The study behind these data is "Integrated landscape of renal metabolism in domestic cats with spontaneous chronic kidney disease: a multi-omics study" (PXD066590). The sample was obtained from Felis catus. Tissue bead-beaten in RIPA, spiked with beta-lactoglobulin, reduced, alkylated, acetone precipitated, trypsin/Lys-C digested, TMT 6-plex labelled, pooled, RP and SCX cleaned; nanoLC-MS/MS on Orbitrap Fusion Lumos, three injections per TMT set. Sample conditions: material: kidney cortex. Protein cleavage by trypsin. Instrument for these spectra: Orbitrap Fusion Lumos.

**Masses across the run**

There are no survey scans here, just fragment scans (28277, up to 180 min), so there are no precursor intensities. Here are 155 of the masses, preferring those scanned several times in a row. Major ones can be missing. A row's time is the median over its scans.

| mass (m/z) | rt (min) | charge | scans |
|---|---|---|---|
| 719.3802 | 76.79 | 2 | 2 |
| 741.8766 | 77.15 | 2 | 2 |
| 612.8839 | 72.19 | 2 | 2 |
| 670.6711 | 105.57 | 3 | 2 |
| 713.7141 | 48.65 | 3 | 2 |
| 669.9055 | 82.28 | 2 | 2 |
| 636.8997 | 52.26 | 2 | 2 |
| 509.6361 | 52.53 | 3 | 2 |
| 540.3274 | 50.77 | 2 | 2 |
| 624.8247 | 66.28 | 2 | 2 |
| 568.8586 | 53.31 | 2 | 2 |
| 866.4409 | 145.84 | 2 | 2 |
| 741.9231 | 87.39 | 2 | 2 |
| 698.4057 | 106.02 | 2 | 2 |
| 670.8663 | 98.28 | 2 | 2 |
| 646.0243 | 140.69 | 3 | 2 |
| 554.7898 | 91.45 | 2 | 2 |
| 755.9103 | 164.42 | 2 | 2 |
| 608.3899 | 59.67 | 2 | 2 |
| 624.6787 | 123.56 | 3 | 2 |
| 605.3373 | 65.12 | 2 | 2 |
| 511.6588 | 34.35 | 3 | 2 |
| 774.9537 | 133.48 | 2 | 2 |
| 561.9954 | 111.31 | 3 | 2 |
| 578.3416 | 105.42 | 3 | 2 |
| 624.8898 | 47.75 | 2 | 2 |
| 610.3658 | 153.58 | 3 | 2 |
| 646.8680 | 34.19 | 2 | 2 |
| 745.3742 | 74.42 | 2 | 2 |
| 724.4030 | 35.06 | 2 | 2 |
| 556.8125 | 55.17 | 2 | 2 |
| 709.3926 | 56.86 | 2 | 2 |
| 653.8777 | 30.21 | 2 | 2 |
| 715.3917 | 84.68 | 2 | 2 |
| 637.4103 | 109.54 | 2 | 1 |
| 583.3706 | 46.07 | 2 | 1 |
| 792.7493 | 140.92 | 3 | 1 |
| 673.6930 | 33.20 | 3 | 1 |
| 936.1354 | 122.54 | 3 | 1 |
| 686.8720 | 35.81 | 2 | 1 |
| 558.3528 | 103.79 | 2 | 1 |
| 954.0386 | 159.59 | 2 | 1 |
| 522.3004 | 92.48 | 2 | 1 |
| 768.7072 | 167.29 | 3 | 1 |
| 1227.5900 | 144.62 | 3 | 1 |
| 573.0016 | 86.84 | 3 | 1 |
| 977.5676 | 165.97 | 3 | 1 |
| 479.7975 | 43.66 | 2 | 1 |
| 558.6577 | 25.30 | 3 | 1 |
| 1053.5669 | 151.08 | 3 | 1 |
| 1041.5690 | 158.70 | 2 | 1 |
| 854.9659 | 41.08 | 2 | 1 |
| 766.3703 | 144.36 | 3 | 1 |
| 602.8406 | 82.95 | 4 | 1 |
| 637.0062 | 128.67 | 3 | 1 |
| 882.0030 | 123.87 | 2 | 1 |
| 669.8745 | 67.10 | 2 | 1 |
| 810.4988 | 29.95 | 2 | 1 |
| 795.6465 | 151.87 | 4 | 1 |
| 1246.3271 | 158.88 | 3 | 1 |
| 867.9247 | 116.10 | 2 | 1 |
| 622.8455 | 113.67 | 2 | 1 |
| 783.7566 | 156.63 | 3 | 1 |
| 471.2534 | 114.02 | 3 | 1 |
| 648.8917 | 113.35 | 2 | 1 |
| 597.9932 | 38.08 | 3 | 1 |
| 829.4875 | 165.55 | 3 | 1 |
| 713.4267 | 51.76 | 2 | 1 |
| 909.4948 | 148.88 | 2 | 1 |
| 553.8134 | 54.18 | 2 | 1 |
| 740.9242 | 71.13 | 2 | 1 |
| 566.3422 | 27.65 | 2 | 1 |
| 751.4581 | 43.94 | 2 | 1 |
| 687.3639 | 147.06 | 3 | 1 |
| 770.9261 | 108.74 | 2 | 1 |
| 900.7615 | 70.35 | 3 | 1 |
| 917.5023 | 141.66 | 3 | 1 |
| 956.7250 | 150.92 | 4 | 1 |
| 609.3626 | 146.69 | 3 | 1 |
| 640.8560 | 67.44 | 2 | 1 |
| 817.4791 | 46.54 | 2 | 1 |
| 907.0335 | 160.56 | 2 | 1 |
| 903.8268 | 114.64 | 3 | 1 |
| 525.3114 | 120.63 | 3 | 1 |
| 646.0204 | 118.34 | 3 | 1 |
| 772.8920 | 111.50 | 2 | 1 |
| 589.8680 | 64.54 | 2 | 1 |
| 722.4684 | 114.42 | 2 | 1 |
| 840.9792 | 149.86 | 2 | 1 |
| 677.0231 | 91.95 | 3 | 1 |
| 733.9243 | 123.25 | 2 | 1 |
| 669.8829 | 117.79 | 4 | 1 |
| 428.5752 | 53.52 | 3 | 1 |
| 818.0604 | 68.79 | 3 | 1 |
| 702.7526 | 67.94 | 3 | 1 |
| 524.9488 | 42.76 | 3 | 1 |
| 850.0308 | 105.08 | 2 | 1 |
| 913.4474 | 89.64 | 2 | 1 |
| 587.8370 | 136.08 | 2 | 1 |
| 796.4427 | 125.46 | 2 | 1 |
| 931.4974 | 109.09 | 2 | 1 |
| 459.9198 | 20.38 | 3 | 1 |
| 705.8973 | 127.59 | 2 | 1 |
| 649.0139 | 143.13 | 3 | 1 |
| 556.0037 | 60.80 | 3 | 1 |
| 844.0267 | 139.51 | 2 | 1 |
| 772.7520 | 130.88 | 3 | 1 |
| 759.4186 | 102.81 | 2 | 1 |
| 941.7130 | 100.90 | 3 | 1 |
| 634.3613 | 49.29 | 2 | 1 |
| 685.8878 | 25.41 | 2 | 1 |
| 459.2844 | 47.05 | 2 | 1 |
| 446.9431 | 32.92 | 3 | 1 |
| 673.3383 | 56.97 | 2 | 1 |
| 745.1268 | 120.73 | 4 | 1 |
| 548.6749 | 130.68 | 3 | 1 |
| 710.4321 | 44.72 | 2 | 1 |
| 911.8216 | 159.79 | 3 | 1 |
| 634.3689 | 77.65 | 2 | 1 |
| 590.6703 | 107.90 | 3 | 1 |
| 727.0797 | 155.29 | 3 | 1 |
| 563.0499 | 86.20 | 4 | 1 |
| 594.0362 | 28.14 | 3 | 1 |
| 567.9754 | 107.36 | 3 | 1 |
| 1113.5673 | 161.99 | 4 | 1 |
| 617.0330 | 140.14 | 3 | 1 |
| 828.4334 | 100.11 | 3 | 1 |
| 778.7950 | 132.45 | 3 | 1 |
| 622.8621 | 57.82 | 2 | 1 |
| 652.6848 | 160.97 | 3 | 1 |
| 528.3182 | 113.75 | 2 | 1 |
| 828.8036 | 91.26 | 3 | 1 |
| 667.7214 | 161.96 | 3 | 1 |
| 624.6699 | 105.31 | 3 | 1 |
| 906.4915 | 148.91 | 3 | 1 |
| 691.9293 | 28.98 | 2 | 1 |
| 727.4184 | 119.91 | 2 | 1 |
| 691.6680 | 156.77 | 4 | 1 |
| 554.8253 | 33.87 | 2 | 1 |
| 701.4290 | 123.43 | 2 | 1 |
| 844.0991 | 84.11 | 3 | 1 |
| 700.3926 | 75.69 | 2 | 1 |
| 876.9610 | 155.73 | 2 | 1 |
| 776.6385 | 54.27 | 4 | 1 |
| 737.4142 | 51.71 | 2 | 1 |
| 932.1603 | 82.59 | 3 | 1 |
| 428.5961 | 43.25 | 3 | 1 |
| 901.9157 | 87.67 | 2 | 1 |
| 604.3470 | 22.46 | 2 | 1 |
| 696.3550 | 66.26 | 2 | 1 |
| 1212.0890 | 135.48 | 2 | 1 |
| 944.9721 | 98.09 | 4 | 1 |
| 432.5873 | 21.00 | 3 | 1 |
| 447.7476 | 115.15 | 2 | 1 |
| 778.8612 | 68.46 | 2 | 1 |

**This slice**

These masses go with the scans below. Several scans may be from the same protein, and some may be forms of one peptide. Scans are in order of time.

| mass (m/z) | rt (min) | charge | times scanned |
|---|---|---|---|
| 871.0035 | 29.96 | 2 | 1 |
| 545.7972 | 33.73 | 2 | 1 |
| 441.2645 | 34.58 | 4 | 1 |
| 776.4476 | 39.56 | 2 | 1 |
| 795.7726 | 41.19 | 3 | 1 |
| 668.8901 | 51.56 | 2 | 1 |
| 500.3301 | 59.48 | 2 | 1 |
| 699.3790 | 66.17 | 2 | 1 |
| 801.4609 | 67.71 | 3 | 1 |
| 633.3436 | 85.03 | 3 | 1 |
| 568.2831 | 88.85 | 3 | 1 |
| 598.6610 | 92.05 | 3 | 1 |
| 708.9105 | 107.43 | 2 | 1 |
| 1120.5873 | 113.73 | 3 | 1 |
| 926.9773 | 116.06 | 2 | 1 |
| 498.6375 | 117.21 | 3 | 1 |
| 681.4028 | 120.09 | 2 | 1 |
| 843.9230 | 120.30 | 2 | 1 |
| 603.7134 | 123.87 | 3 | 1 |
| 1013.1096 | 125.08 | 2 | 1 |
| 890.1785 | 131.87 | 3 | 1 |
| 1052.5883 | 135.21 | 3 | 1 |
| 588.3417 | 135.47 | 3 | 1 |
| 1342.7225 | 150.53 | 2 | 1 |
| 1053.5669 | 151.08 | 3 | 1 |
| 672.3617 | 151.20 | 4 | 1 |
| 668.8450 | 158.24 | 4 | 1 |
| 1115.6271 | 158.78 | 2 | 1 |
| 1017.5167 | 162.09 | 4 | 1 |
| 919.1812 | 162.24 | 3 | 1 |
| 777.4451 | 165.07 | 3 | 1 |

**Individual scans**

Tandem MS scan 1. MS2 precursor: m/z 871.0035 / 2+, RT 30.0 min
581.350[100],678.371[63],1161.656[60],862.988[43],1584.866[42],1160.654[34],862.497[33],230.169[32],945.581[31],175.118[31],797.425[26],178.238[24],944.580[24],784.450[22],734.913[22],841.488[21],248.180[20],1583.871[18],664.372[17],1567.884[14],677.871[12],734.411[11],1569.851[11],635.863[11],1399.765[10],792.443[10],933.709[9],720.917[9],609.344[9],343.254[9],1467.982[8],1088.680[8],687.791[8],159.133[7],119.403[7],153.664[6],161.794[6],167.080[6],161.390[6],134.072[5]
Matched peaks:
y1	175.118
y5	581.350
y7	797.425
b1	343.254
b4	944.580
b6	1160.654
b7^2+	609.344
b8^2+	677.871
b9^2+	734.411
y6-18	678.371
p-17^2+	862.497
intact tag	230.169
Rank 1: (+229.16)-IEK(+229.16)DTDGHLVR
Match probability: 0.99
Protein: PDZ domain-containing protein (PDZK1, A0ABI7ZKX1)

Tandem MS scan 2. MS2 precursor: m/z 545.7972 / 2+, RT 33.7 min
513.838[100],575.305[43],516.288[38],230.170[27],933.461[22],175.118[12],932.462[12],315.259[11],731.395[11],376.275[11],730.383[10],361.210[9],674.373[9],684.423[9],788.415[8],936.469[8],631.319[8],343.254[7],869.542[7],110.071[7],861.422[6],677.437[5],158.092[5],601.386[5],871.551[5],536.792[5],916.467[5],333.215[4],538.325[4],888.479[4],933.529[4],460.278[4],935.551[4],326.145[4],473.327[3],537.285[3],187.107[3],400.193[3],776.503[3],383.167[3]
Matched peaks:
y1	175.118
y5	516.288
y6	631.319
y7	730.383
b1	361.210
b2	460.278
b3	575.305
b4	674.373
b5	731.395
b6	788.415
b7	916.467
y1-17	158.092
y4-17	400.193
a1	333.215
a7	888.479
p-18^2+	536.792
p-17^2+	537.285
intact tag	230.170
Rank 1: (+229.16)-MVDVGGQR
Match probability: 0.99
Protein: Guanine nucleotide-binding protein subunit alpha (GNA11, A0ABI8ARB3)

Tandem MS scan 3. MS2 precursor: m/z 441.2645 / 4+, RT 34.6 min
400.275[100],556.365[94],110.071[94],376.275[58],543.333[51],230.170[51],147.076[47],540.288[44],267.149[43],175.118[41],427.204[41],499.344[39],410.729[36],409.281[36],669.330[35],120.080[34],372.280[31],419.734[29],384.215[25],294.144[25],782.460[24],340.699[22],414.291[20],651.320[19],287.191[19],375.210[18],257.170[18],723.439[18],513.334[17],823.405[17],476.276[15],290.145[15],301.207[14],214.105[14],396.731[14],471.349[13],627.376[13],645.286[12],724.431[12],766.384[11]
Matched peaks:
y1	376.275
y2	513.334
y2^2+	257.170
y3	627.376
b1	301.207
b2	414.291
b3	543.333
b4^2+	340.699
b5^2+	384.215
b6^2+	419.734
b7^2+	476.276
y4-17	723.439
b5-18^2+	375.210
b6-18^2+	410.729
immonium H	110.071
intact tag	230.170
Rank 1: (+229.16)-ALEHSALAINHK(+229.16)
Match probability: 0.99
Protein: CTP synthase (CTPS2, A0ABI7W2S4)

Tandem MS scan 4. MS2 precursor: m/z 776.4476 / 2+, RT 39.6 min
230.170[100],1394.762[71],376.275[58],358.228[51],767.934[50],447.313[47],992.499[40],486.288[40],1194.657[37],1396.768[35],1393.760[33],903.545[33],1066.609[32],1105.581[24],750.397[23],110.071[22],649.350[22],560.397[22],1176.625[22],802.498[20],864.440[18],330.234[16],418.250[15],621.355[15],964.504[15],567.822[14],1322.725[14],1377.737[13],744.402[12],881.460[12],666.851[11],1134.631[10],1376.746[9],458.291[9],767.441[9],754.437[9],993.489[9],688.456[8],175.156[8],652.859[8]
Matched peaks:
y1	376.275
y2	447.313
y3	560.397
y4	688.456
y5	802.498
y6	903.545
y7	1066.609
y8	1194.657
b1	358.228
b2	486.288
b3	649.350
b4	750.397
b5	864.440
b6	992.499
b7	1105.581
b8	1176.625
a1	330.234
a2	458.291
a3	621.355
a6	964.504
p-18^2+	767.441
p-17^2+	767.934
intact tag	230.170
Rank 1: (+229.16)-QQYTNQLAK(+229.16)
Match probability: 0.99
Protein: Syntaxin-7 (STX7, A0ABI7XLM4)

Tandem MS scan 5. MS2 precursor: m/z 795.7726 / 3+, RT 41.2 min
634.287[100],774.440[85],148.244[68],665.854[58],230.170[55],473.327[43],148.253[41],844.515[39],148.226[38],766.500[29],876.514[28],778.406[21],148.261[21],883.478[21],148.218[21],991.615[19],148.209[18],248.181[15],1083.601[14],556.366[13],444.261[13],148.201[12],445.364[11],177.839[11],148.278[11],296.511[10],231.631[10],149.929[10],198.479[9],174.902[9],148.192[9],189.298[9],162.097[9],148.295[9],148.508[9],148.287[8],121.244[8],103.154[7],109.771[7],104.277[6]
Matched peaks:
y2	473.327
y12^2+	876.514
b4	634.287
b9^2+	665.854
b11^2+	778.406
b13^2+	883.478
y3-64	556.366
y5-64	766.500
y7-64	991.615
y12-64^2+	844.515
p-64^3+	774.440
intact tag	230.170
Rank 1: (+229.16)-DSSDPGQGK(+229.16)PQPLM(+15.99)PK(+229.16)
Match probability: 0.90
Protein: Ladinin 1 (LAD1, A0ABI7W7V4)

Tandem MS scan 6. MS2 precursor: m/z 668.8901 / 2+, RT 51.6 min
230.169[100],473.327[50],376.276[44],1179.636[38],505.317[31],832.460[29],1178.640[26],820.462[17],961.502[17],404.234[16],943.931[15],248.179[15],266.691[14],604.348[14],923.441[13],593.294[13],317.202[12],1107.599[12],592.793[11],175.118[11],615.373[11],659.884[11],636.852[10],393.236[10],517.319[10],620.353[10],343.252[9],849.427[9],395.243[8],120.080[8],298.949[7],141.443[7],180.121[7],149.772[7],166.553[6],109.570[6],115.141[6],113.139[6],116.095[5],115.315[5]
Matched peaks:
y1	376.276
y2	505.317
y5	820.462
b1	317.202
b2	404.234
b3	517.319
b6	832.460
b7	961.502
p-18^2+	659.884
intact tag	230.169
Rank 1: (+229.16)-SSLDISEK(+229.16)
Match probability: 0.95
Protein: Zinc finger and BTB domain containing 8A (ZBTB8A, A0ABI8AMK7)

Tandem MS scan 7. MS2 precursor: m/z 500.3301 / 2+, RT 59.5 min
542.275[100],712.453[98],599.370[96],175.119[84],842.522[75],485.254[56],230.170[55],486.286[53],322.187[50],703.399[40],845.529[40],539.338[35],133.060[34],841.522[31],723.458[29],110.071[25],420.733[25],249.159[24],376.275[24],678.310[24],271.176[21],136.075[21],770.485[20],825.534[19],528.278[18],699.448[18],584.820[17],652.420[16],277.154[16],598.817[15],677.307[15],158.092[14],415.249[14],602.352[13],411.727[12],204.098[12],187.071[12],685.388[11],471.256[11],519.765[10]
Matched peaks:
y1	175.119
y6	699.448
b2	415.249
b3	486.286
b4	599.370
b5	712.453
b6	825.534
y1-17	158.092
y2-17	271.176
intact tag	230.170
Rank 1: (+229.16)-ANALLIR
Match probability: 0.98
Protein: Guanine nucleotide-binding protein subunit alpha (GNA11, A0ABI8ARB3)

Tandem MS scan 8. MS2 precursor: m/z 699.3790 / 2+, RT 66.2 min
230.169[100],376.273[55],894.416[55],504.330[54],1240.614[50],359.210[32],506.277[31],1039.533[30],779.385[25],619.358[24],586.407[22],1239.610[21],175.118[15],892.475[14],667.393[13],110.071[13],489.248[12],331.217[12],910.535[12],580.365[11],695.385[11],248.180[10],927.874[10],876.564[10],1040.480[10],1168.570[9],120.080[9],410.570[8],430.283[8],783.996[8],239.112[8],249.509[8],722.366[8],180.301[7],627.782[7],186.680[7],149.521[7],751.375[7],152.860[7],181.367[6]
Matched peaks:
y1	376.273
y2	504.330
y5	892.475
y6	1039.533
b1	359.210
b2	506.277
b3	619.358
b4	779.385
b5	894.416
a1	331.217
immonium F	120.080
intact tag	230.169
Rank 1: (+229.16)-EFLC(+57.02)DQK(+229.16)
Match probability: 0.99
Protein: Allograft inflammatory factor 1 like (AIF1L, A0ABI8APK7)

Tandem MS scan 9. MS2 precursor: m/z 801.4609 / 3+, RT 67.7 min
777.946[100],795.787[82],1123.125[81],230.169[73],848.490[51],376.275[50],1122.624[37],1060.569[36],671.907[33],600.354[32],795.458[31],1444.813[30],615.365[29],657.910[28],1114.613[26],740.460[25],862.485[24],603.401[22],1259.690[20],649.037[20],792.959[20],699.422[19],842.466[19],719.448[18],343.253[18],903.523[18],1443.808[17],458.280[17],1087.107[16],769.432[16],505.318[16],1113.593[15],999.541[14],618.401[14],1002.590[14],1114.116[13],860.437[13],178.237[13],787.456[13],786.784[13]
Matched peaks:
y1	376.275
y2	505.318
y3	618.401
y4	719.448
y5	848.490
y7	1060.569
y12^3+	649.037
b1	343.253
b2	458.280
b6^2+	615.365
b7^2+	671.907
b9^2+	777.946
b10^2+	842.466
b9-17^2+	769.432
p-18^3+	795.458
p-17^3+	795.787
intact tag	230.169
Rank 1: (+229.16)-IDREEK(+229.16)IPDETLEK(+229.16)
Match probability: 0.99
Protein: Acyl-CoA dehydrogenase family member 9 (ACAD9, A0ABI7WV79)

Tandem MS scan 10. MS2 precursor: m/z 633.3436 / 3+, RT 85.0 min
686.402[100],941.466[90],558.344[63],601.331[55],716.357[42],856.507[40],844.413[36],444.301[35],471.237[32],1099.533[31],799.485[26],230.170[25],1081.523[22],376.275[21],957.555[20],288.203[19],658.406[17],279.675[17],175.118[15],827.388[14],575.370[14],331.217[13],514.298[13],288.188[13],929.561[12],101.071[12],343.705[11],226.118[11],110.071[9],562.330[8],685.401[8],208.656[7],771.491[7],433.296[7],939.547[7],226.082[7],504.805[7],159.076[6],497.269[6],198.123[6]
Matched peaks:
y1	175.118
y2	288.203
y4	514.298
y5	601.331
y6	716.357
y7	844.413
y8	941.466
y8^2+	471.237
y10	1099.533
b1	331.217
b2	444.301
b3	558.344
b4	686.402
b5	799.485
b6	856.507
b7	957.555
y4-17	497.269
y7-17	827.388
y10-18	1081.523
b7-18	939.547
a4	658.406
a5	771.491
a7	929.561
int GT	159.076
int PQ-28	198.123
int PQ	226.118
immonium Q	101.071
intact tag	230.170
Rank 1: (+229.16)-TLNQLGTPQDSPELR
Match probability: 0.99
Protein: Syntaxin-7 (STX7, A0ABI7XLM4)

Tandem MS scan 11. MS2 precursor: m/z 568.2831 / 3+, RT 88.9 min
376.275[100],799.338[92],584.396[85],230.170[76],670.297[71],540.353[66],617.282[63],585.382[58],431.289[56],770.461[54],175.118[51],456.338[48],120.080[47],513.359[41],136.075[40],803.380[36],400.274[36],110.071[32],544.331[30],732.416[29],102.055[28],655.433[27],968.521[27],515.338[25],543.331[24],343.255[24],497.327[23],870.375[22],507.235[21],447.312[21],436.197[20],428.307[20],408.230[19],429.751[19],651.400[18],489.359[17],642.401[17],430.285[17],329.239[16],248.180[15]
Matched peaks:
y1	175.118
y3	436.197
y4	507.235
y5	670.297
y6	799.338
y7	870.375
b1	343.255
b2	456.338
b3	585.382
b4	732.416
immonium E	102.055
immonium Y	136.075
intact tag	230.170
Rank 1: (+229.16)-LIEM(+15.99)TAEYAC(+57.02)TR
Match probability: 0.99
Protein: Acyl-CoA dehydrogenase family member 9 (ACAD9, A0ABI7WV79)

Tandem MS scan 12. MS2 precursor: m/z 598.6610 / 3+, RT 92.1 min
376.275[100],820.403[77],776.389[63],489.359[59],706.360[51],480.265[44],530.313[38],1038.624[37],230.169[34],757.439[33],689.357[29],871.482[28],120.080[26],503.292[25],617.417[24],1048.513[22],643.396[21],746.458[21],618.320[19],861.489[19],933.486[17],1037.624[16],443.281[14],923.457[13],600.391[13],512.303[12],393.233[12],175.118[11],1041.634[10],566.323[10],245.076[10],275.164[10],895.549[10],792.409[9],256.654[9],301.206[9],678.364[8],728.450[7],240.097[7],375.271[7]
Matched peaks:
y1	376.275
y2	489.359
y3	617.417
y4	746.458
y5	861.489
b1	393.233
b2	480.265
b4	706.360
b5	820.403
b6	933.486
b7	1048.513
y3-17	600.391
y4-18	728.450
a4	678.364
a5	792.409
int DE	245.076
intact tag	230.169
Rank 1: (+229.16)-YSPENLDEQIK(+229.16)
Match probability: 0.99
Protein: Acyl-CoA dehydrogenase family member 9 (ACAD9, A0ABI7WV79)

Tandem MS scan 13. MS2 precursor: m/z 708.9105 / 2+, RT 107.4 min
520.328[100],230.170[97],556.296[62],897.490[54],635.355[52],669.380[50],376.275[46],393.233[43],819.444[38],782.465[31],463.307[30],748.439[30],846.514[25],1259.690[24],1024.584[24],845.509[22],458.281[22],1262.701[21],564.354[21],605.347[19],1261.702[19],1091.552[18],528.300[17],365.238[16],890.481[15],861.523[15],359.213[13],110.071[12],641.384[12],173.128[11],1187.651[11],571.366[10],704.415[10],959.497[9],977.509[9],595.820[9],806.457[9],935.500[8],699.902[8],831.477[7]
Matched peaks:
y1	376.275
y2	463.307
y3	520.328
y4	635.355
y5	748.439
y6	861.523
y7	1024.584
b1	393.233
b2	556.296
b3	669.380
b4	782.465
b5	897.490
a1	365.238
a2	528.300
a3	641.384
p-18^2+	699.902
intact tag	230.170
Rank 1: (+229.16)-YYILN(+0.98)GSK(+229.16)
Match probability: 0.99
Protein: Acyl-CoA dehydrogenase family member 9 (ACAD9, A0ABI7WV79)

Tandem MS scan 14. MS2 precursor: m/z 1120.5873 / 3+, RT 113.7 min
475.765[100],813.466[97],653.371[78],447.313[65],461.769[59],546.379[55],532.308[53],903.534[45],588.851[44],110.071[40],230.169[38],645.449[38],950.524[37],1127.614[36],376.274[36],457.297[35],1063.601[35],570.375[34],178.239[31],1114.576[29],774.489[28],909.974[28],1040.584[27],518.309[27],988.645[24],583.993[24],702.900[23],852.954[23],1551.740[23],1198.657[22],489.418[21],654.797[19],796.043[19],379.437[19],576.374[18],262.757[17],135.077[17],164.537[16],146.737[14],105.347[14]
Matched peaks:
y1	376.274
y2	447.313
y3	546.379
y4	645.449
y5	774.489
y6	903.534
y7	1040.584
y8	1127.614
y9	1198.657
b3	457.297
b4	570.375
b7	813.466
b8	950.524
b8^2+	475.765
b9	1063.601
b9^2+	532.308
b10^2+	588.851
b11^2+	653.371
b12^2+	702.900
b15^2+	852.954
b16^2+	909.974
p-18^3+	1114.576
immonium H	110.071
intact tag	230.169
Rank 1: (+229.16)-AGVLAGDHLIEVNGENVEDASHEEVVAK(+229.16)
Match probability: 0.99
Protein: PDZ domain-containing protein (PDZK1, A0ABI7ZKX1)

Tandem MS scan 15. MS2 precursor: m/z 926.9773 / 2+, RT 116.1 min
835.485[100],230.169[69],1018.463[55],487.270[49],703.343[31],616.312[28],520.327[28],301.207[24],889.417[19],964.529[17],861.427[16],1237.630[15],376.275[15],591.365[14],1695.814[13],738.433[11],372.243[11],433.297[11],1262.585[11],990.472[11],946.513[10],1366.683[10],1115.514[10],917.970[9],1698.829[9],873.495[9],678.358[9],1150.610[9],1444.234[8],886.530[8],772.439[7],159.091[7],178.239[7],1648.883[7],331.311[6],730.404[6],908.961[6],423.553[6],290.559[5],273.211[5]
Matched peaks:
y1	376.275
y2	433.297
y3	520.327
y4	591.365
y5	738.433
y6	835.485
y7	964.529
y8	1150.610
y9	1237.630
y10	1366.683
b1	301.207
b2	372.243
b3	487.270
b4	616.312
b5	703.343
b6	889.417
b7	1018.463
b8	1115.514
b9	1262.585
y7-18	946.513
a1	273.211
a6	861.427
a7	990.472
p-18^2+	917.970
immonium W	159.091
intact tag	230.169
Rank 1: (+229.16)-AADESWEPFASGK(+229.16)
Match probability: 0.99
Protein: Transthyretin (TTR, M3WEV9)

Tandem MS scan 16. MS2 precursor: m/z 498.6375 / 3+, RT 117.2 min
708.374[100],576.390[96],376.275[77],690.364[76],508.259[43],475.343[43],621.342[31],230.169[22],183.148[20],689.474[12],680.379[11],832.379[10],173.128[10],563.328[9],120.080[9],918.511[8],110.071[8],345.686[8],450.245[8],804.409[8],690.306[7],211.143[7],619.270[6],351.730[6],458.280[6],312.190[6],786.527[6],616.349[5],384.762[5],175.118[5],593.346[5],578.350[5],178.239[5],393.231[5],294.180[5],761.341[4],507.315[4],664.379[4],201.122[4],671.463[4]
Matched peaks:
y1	376.275
y2	475.343
y3	576.390
y4	689.474
y5	786.527
b1	393.231
b2	508.259
b3	621.342
b4	708.374
b6	918.511
y4-18	671.463
y5-18^2+	384.762
b4-18	690.364
a3	593.346
a4	680.379
int LS-28	173.128
int PI-28	183.148
int LS	201.122
int PI	211.143
int PIT-18	294.180
int PIT	312.190
intact tag	230.169
Rank 1: (+229.16)-YDLSPITVK(+229.16)
Match probability: 0.99
Protein: Endoplasmic reticulum-Golgi intermediate compartment protein (ERGIC1, A0ABI7YZG3)

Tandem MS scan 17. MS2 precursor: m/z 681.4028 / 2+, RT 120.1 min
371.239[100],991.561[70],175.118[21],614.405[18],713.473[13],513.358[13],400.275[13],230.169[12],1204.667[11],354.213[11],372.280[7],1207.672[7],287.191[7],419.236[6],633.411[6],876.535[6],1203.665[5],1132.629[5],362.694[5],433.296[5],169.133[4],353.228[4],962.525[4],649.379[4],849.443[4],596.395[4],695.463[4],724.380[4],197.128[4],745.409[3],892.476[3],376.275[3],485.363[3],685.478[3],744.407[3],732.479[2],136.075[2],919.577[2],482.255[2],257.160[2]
Matched peaks:
y1	175.118
y3	371.239
y7	849.443
y8	962.525
b1	287.191
b2	400.275
b3	513.358
b4	614.405
b5	713.473
b6	876.535
b7	991.561
y2-17	257.160
y3-18	353.228
y3-17	354.213
b4-18	596.395
b5-18	695.463
a2	372.280
a3	485.363
a5	685.478
int PV-28	169.133
int PV	197.128
immonium Y	136.075
intact tag	230.169
Rank 1: (+229.16)-GILTVYDPVR
Match probability: 0.99
Protein: Lysosome-associated membrane glycoprotein 2 (LAMP2, A0ABI7VUZ0)

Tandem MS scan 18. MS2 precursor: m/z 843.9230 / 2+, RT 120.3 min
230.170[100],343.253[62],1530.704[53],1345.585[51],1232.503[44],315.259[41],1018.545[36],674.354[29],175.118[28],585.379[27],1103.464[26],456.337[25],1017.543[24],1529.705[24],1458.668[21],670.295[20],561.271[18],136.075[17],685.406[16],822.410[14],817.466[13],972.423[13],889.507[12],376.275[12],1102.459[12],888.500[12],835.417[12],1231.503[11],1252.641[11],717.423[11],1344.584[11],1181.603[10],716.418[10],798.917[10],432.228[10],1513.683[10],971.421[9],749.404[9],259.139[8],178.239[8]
Against scan 11, this peptide measures about 16.00 Da lighter. Shared peaks include that scan's b1, b2, b3, y1 and y5. Shifted by that mass: that scan's b4 to 716.418.
Matched peaks:
y1	175.118
y5	670.295
y8	971.421
y9	1102.459
y10	1231.503
y11	1344.584
b1	343.253
b2	456.337
b3	585.379
b4	716.418
b5	817.466
b6	888.500
b7	1017.543
y2-17	259.139
a1	315.259
immonium Y	136.075
intact tag	230.170
b6 isotope	889.507
Rank 1: (+229.16)-LIEMTAEYAC(+57.02)TR
Match probability: 0.99
Protein: Acyl-CoA dehydrogenase family member 9 (ACAD9, A0ABI7WV79)

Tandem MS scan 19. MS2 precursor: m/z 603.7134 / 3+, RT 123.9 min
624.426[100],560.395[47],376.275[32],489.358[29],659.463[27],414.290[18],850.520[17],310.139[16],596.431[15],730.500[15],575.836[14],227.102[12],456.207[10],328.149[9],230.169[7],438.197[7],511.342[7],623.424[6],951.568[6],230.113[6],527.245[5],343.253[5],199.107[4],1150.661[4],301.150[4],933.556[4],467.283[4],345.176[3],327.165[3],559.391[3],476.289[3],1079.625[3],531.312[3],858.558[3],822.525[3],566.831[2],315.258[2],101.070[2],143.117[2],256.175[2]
Matched peaks:
y1	376.275
y2	489.358
y3	560.395
y4	659.463
y5	730.500
y6	858.558
b1	343.253
b2	414.290
b3	511.342
b4	624.426
b6	850.520
b7	951.568
b8	1079.625
b9	1150.661
b7-18	933.556
a1	315.258
a4	596.431
a6	822.525
int PE-28	199.107
int PE	227.102
int TQ	230.113
int TQA	301.150
int PET-18	310.139
int PET	328.149
int PETQ	456.207
int PETQA	527.245
immonium Q	101.070
intact tag	230.169
Rank 1: (+229.16)-LAPIPETQAVAIK(+229.16)
Match probability: 0.99
Protein: Podocalyxin (PODXL, A0ABI7WQR9)

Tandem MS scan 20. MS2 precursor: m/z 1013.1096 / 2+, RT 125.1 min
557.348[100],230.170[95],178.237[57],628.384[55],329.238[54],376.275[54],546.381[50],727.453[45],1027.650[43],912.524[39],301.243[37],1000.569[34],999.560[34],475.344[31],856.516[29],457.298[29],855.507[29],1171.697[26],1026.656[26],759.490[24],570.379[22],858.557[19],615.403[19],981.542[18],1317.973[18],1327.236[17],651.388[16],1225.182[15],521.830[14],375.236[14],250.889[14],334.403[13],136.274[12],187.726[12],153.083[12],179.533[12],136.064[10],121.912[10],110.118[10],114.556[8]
Matched peaks:
y1	376.275
y2	475.344
y3	546.381
y5	759.490
y6	858.557
y8	1026.656
b1	329.238
b3	557.348
b4	628.384
b5	727.453
b6	855.507
b7	912.524
b8	999.560
a1	301.243
intact tag	230.170
b6 isotope	856.516
b8 isotope	1000.569
Rank 1: (+229.16)-VLDAVQGSPAVNVAVK(+229.16)
Match probability: 0.99
Protein: Transthyretin (TTR, M3WEV9)

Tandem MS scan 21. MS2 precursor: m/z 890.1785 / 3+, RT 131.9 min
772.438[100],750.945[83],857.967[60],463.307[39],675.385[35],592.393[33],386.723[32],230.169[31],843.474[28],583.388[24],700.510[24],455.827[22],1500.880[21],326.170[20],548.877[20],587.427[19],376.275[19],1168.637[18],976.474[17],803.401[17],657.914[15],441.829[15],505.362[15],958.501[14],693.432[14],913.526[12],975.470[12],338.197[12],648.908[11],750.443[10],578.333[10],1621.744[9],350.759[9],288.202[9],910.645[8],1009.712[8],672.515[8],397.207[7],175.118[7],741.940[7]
Matched peaks:
y1	376.275
y2	463.307
y3	578.333
y4	675.385
y4^2+	338.197
y5	772.438
y5^2+	386.723
y6	843.474
y7	958.501
y9	1168.637
b1	587.427
b2	700.510
b2^2+	350.759
b4	910.645
b4^2+	455.827
b5	1009.712
b5^2+	505.362
b6^2+	548.877
b7^2+	592.393
b8^2+	657.914
b9^2+	693.432
b10	1500.880
b10^2+	750.945
b13^2+	913.526
b7-18^2+	583.388
b8-18^2+	648.908
b10-18^2+	741.940
a2	672.515
int DPL	326.170
int ADPL	397.207
intact tag	230.169
Rank 1: (+229.16)-K(+229.16)IPIVSSMADPLDAPPDSK(+229.16)
Match probability: 0.99
Protein: PDZ domain-containing protein (PDZK1, A0ABI7ZKX1)

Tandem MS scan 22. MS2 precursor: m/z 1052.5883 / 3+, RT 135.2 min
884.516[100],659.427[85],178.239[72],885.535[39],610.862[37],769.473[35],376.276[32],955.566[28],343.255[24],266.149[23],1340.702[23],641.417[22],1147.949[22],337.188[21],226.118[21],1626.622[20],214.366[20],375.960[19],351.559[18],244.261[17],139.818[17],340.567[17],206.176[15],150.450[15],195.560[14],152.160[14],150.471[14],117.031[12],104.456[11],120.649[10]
Matched peaks:
y1	376.276
y4	659.427
y7	955.566
y10^2+	610.862
b1	343.255
b4	641.417
b5	769.473
b6	884.516
int PQ	226.118
int PPA	266.149
int PPAA	337.188
Rank 1: (+229.16)-IQVAQDPSINLVEGSPGPPAAPQPSVK(+229.16) at M+1
Match probability: 0.90
Protein: Caspase recruitment domain-containing protein (MAVS, A0ABI8AKZ1)

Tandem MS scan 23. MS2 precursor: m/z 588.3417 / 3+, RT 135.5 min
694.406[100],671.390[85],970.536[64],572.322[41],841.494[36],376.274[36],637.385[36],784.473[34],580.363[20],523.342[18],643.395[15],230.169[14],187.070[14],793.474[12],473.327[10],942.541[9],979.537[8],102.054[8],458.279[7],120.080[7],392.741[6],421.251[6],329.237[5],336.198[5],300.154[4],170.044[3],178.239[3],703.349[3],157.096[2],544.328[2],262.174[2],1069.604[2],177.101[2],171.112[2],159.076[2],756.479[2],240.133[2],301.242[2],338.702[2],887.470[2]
Matched peaks:
y1	376.274
y2	523.342
y2^2+	262.174
y3	580.363
y4	637.385
y5	694.406
y6	793.474
y8	979.537
b1	329.237
b2	458.279
b3	572.322
b4	671.390
b5	784.473
b6	841.494
b7	970.536
b8	1069.604
a1	301.242
a3	544.328
a4	643.395
a5	756.479
a7	942.541
int VG	157.096
int GE-28	159.076
int LG	171.112
int GE	187.070
int LGE	300.154
immonium E	102.054
immonium F	120.080
intact tag	230.169
Rank 1: (+229.16)-VENVLGEVGGGFK(+229.16)
Match probability: 0.99
Protein: Acyl-CoA dehydrogenase family member 9 (ACAD9, A0ABI7WV79)

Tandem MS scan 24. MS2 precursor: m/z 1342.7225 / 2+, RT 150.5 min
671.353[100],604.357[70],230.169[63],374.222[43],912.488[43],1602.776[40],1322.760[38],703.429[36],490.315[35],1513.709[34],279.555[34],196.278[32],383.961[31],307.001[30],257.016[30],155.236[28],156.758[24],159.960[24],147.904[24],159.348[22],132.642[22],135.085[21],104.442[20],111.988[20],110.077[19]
Matched peaks:
y3	490.315
y4	604.357
y5	703.429
b2	374.222
b5	671.353
b8	912.488
b13	1513.709
intact tag	230.169
Rank 1: (+229.16)-GSPAELAGLEDEDIIIEVNGGK(+229.16)
Match probability: 0.90
Protein: PDZ domain-containing protein (PDZK1, A0ABI7ZKX1)

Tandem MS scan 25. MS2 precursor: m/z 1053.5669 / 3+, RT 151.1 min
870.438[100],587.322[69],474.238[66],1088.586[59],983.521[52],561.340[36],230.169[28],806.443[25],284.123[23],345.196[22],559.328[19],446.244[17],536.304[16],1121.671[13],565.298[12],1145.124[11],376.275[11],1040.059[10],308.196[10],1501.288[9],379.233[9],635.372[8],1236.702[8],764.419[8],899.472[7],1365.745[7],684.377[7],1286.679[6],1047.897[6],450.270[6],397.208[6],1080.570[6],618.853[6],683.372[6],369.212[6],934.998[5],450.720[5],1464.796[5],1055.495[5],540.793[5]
Matched peaks:
y1	376.275
y2	536.304
y3	635.372
y4	764.419
y5	1121.671
y5^2+	561.340
y6	1236.702
y6^2+	618.853
y7	1365.745
y7^2+	683.372
y8	1464.796
y9^2+	806.443
y11^2+	899.472
y12^2+	934.998
y14^2+	1040.059
y15^2+	1088.586
y16^2+	1145.124
y19^2+	1286.679
b1	345.196
b2	474.238
b3	587.322
b4	684.377
b6	870.438
b7	983.521
b8	1080.570
a2	446.244
a3	559.328
p-17^3+	1047.897
int PAD	284.123
int LPP	308.196
int PPLA	379.233
int LPAD	397.208
int PPLAA	450.270
int PPLAAD	565.298
intact tag	230.169
Rank 1: (+229.16)-DELPADLPPLAADFVEDK(+229.16)EVC(+57.02)K(+229.16)
Match probability: 0.75
Also possible: something unlisted (0.25)

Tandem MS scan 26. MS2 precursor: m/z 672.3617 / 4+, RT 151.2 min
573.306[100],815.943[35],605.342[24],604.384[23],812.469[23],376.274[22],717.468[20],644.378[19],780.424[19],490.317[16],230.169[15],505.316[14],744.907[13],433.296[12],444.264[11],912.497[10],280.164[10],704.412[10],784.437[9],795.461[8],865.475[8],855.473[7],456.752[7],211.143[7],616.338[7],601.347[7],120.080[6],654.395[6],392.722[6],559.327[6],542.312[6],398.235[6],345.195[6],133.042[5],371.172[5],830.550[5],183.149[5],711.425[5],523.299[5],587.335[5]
Matched peaks:
y1	376.274
y2	433.296
y3	490.317
y4	605.342
y5	704.412
b4	542.312
b6	784.437
b7	855.473
b8	912.497
y4-18	587.335
intact tag	230.169
Rank 1: (+229.16)-GSPAELAGLEDEDIIIEVN(+0.98)GGK(+229.16) at M+1
Match probability: 0.90
Protein: PDZ domain-containing protein (PDZK1, A0ABI7ZKX1)

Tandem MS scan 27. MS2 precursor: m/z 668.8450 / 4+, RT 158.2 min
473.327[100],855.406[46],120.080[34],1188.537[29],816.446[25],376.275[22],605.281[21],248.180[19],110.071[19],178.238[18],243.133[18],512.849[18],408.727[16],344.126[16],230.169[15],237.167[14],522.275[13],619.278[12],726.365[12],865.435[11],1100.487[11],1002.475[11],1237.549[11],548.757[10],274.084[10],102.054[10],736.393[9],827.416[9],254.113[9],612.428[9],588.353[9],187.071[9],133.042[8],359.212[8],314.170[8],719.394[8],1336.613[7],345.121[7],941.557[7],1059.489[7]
Matched peaks:
y1	376.275
y2	473.327
y2^2+	237.167
y3	588.353
y4	719.394
y5	816.446
y5^2+	408.727
b1	359.212
b2	522.275
b4	726.365
b5	855.406
b6	1002.475
b7	1059.489
b8	1188.537
a5	827.416
int GE	187.071
int EI	243.133
int IEA	314.170
int PMD	344.126
immonium E	102.054
immonium F	120.080
intact tag	230.169
Rank 1: (+229.16)-EYFGEFGEIEAIELPMDPK(+229.16)
Match probability: 0.99
Protein: Heterogeneous nuclear ribonucleoprotein A/B (Q9XSY6)

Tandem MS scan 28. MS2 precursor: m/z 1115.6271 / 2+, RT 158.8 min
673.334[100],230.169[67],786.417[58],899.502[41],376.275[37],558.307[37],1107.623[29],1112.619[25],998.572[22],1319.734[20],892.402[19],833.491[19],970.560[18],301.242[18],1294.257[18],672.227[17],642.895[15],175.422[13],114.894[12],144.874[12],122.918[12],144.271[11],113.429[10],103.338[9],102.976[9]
Matched peaks:
y1	376.275
y5	833.491
b3	558.307
b4	673.334
b5	786.417
b6	899.502
b7	998.572
b8	1112.619
a1	301.242
intact tag	230.169
Rank 1: (+229.16)-VNDDIIVNWVNETLK(+229.16)
Match probability: 0.99
Protein: Lymphocyte cytosolic protein 1 (LCP1, A0ABI7ZKA3)

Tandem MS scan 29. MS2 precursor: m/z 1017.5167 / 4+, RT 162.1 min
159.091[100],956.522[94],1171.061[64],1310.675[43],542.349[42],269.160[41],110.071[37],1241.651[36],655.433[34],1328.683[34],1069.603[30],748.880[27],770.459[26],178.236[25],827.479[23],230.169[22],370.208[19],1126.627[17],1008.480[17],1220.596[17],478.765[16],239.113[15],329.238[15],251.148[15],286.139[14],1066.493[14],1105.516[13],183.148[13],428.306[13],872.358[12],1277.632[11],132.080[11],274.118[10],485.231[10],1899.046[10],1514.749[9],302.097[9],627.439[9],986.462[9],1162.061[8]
Matched peaks:
y2	269.160
y3	370.208
y4	485.231
y7	872.358
y15^2+	1008.480
y18^2+	1171.061
y19^2+	1220.596
b1	329.238
b2	428.306
b3	542.349
b4	655.433
b5	770.459
b6	827.479
b7	956.522
b8	1069.603
b9	1126.627
b10	1241.651
b11	1328.683
y2-18	251.148
y18-18^2+	1162.061
b11-18	1310.675
a4	627.439
int TH	239.113
int SW	274.118
int LN(+0.98)G	286.139
int N(+0.98)GE	302.097
immonium H	110.071
immonium W	159.091
intact tag	230.169
Rank 1: (+229.16)-VVNLN(+0.98)GELGDSWIVPLDNLTK(+229.16)DDLDEEEDTHL
Match probability: 0.99
Protein: Podocalyxin (PODXL, A0ABI7WQR9)

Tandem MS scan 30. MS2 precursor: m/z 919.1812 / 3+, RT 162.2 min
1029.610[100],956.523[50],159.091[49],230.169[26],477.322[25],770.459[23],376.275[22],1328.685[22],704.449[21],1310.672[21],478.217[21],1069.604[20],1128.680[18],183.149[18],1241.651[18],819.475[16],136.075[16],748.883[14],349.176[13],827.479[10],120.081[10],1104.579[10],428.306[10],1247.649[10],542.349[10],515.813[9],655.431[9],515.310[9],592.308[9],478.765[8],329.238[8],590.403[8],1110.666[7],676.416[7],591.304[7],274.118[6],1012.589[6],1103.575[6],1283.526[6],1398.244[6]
Relative to scan 29, the neutral mass is about 1311.52 Da lighter. Shared peaks include that scan's b3, b4, b5, b6, b7, b8, b10 and b11. Shifted by that mass, divided by the ion's charge: that scan's y18^2+ to 515.310 (y7^2+ here).
Matched peaks:
y1	376.275
y2	477.322
y3	590.403
y4	704.449
y5	819.475
y7	1029.610
y7^2+	515.310
y8	1128.680
b1	329.238
b2	428.306
b3	542.349
b4	655.431
b5	770.459
b6	827.479
b7	956.523
b8	1069.604
b10	1241.651
b11	1328.685
y7-17	1012.589
y8-18	1110.666
b11-18	1310.672
int SW	274.118
immonium W	159.091
intact tag	230.169
y7^2+ isotope	515.813
Rank 1: (+229.16)-VVNLN(+0.98)GELGDSWIVPLDNLTK(+229.16)
Match probability: 0.99
Protein: Podocalyxin (PODXL, A0ABI7WQR9)

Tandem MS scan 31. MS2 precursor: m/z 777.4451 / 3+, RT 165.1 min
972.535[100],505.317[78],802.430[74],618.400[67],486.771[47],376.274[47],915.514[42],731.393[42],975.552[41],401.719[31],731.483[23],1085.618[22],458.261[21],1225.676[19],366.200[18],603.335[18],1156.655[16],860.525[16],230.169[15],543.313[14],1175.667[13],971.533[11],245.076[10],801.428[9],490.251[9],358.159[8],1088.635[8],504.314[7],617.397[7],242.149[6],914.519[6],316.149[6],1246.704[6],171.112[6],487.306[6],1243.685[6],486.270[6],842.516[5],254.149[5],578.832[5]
Matched peaks:
y1	376.274
y8	1156.655
y8^2+	578.832
intact tag	230.169
Rank 1: (+229.16)-LLSEIEFLVNHMDLAK(+229.16)
Match probability: 0.55
Also possible: something unlisted (0.45)
Protein: Exocyst complex component Sec3 PIP2-binding N-terminal domain-containing protein (EXOC1, A0ABI7W1P4), if the peptide is right
Likely interfering peptide: (+229.16)-EMLQALGLASIDELIEK(+229.16), charge 3, m/z 777.78; its peaks: b2 490.251, y2 505.317, b3 603.335, y3 618.400, b4 731.393, y4 731.483, b5 802.430, y5 860.525, b6 915.514, b7 972.535, y6 975.552, b8 1085.618, y7 1088.635, y8 1175.667, b10 1243.685, y9 1246.704

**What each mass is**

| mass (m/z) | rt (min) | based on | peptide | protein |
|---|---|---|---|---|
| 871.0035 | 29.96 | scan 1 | (+229.16)-IEK(+229.16)DTDGHLVR | PDZK1 |
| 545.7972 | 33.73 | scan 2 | (+229.16)-MVDVGGQR | GNA11 |
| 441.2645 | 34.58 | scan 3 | (+229.16)-ALEHSALAINHK(+229.16) | CTPS2 |
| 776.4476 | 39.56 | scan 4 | (+229.16)-QQYTNQLAK(+229.16) | STX7 |
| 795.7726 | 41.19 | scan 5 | (+229.16)-DSSDPGQGK(+229.16)PQPLM(+15.99)PK(+229.16) | LAD1 |
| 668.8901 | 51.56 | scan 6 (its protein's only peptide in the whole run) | (+229.16)-SSLDISEK(+229.16) | ZBTB8A (rests on one peptide) |
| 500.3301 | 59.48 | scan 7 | (+229.16)-ANALLIR | GNA11 |
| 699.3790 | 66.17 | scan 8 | (+229.16)-EFLC(+57.02)DQK(+229.16) | AIF1L |
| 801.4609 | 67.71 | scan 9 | (+229.16)-IDREEK(+229.16)IPDETLEK(+229.16) | ACAD9 |
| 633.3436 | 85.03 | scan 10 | (+229.16)-TLNQLGTPQDSPELR | STX7 |
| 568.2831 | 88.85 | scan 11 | (+229.16)-LIEM(+15.99)TAEYAC(+57.02)TR | ACAD9 |
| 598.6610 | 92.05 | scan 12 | (+229.16)-YSPENLDEQIK(+229.16) | ACAD9 |
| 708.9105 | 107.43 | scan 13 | (+229.16)-YYILN(+0.98)GSK(+229.16) | ACAD9 |
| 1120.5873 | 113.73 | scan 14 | (+229.16)-AGVLAGDHLIEVNGENVEDASHEEVVAK(+229.16) | PDZK1 |
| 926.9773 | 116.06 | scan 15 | (+229.16)-AADESWEPFASGK(+229.16) | TTR |
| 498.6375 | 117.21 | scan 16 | (+229.16)-YDLSPITVK(+229.16) | ERGIC1 |
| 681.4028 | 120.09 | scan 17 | (+229.16)-GILTVYDPVR | LAMP2 |
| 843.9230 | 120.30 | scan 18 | (+229.16)-LIEMTAEYAC(+57.02)TR | ACAD9 |
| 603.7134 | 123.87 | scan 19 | (+229.16)-LAPIPETQAVAIK(+229.16) | PODXL |
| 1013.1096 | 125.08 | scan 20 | (+229.16)-VLDAVQGSPAVNVAVK(+229.16) | TTR |
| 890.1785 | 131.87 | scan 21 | (+229.16)-K(+229.16)IPIVSSMADPLDAPPDSK(+229.16) | PDZK1 |
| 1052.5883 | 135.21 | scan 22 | (+229.16)-IQVAQDPSINLVEGSPGPPAAPQPSVK(+229.16) at M+1 | MAVS |
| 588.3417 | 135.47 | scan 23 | (+229.16)-VENVLGEVGGGFK(+229.16) | ACAD9 |
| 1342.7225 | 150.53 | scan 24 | (+229.16)-GSPAELAGLEDEDIIIEVNGGK(+229.16) | PDZK1 |
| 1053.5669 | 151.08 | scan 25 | (+229.16)-DELPADLPPLAADFVEDK(+229.16)EVC(+57.02)K(+229.16) (uncertain) | - |
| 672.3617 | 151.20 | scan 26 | (+229.16)-GSPAELAGLEDEDIIIEVN(+0.98)GGK(+229.16) at M+1 | PDZK1 |
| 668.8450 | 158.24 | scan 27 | (+229.16)-EYFGEFGEIEAIELPMDPK(+229.16) | Heterogeneous nuclear ribonucleoprotein A/B (Q9XSY6) |
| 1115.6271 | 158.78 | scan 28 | (+229.16)-VNDDIIVNWVNETLK(+229.16) | LCP1 |
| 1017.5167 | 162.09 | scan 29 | (+229.16)-VVNLN(+0.98)GELGDSWIVPLDNLTK(+229.16)DDLDEEEDTHL | PODXL |
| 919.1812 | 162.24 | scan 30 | (+229.16)-VVNLN(+0.98)GELGDSWIVPLDNLTK(+229.16) | PODXL |
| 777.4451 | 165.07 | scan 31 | (+229.16)-LLSEIEFLVNHMDLAK(+229.16) (uncertain) | EXOC1, if the peptide is right |

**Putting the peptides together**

- Scans 1, 14, 21, 24 and 26: 4 peptides of PDZ domain-containing protein (PDZK1, A0ABI7ZKX1). These scans cover residues 101-111, 247-274, 482-503 and 540-558 of its 592 residues.
- Scans 2 and 7: 2 peptides of Guanine nucleotide-binding protein subunit alpha (GNA11, A0ABI8ARB3). These scans cover residues 135-141 and 230-237 of its 386 residues.
- Scans 4 and 10: 2 peptides of Syntaxin-7 (STX7, A0ABI7XLM4). These scans cover residues 35-49 and 56-64 of its 261 residues.
- Scans 9, 11, 12, 13, 18 and 23: 5 peptides of Acyl-CoA dehydrogenase family member 9 (ACAD9, A0ABI7WV79). These scans cover residues 87-100, 204-211, 282-294, 318-329 and 589-599 of its 621 residues.
- Scans 15 and 20: 2 peptides of Transthyretin (TTR, M3WEV9). These scans cover residues 35-50 and 55-67 of its 146 residues.
- Scans 19, 29 and 30: 3 peptides of Podocalyxin (PODXL, A0ABI7WQR9). These scans cover residues 419-431 and 547-578 of its 578 residues.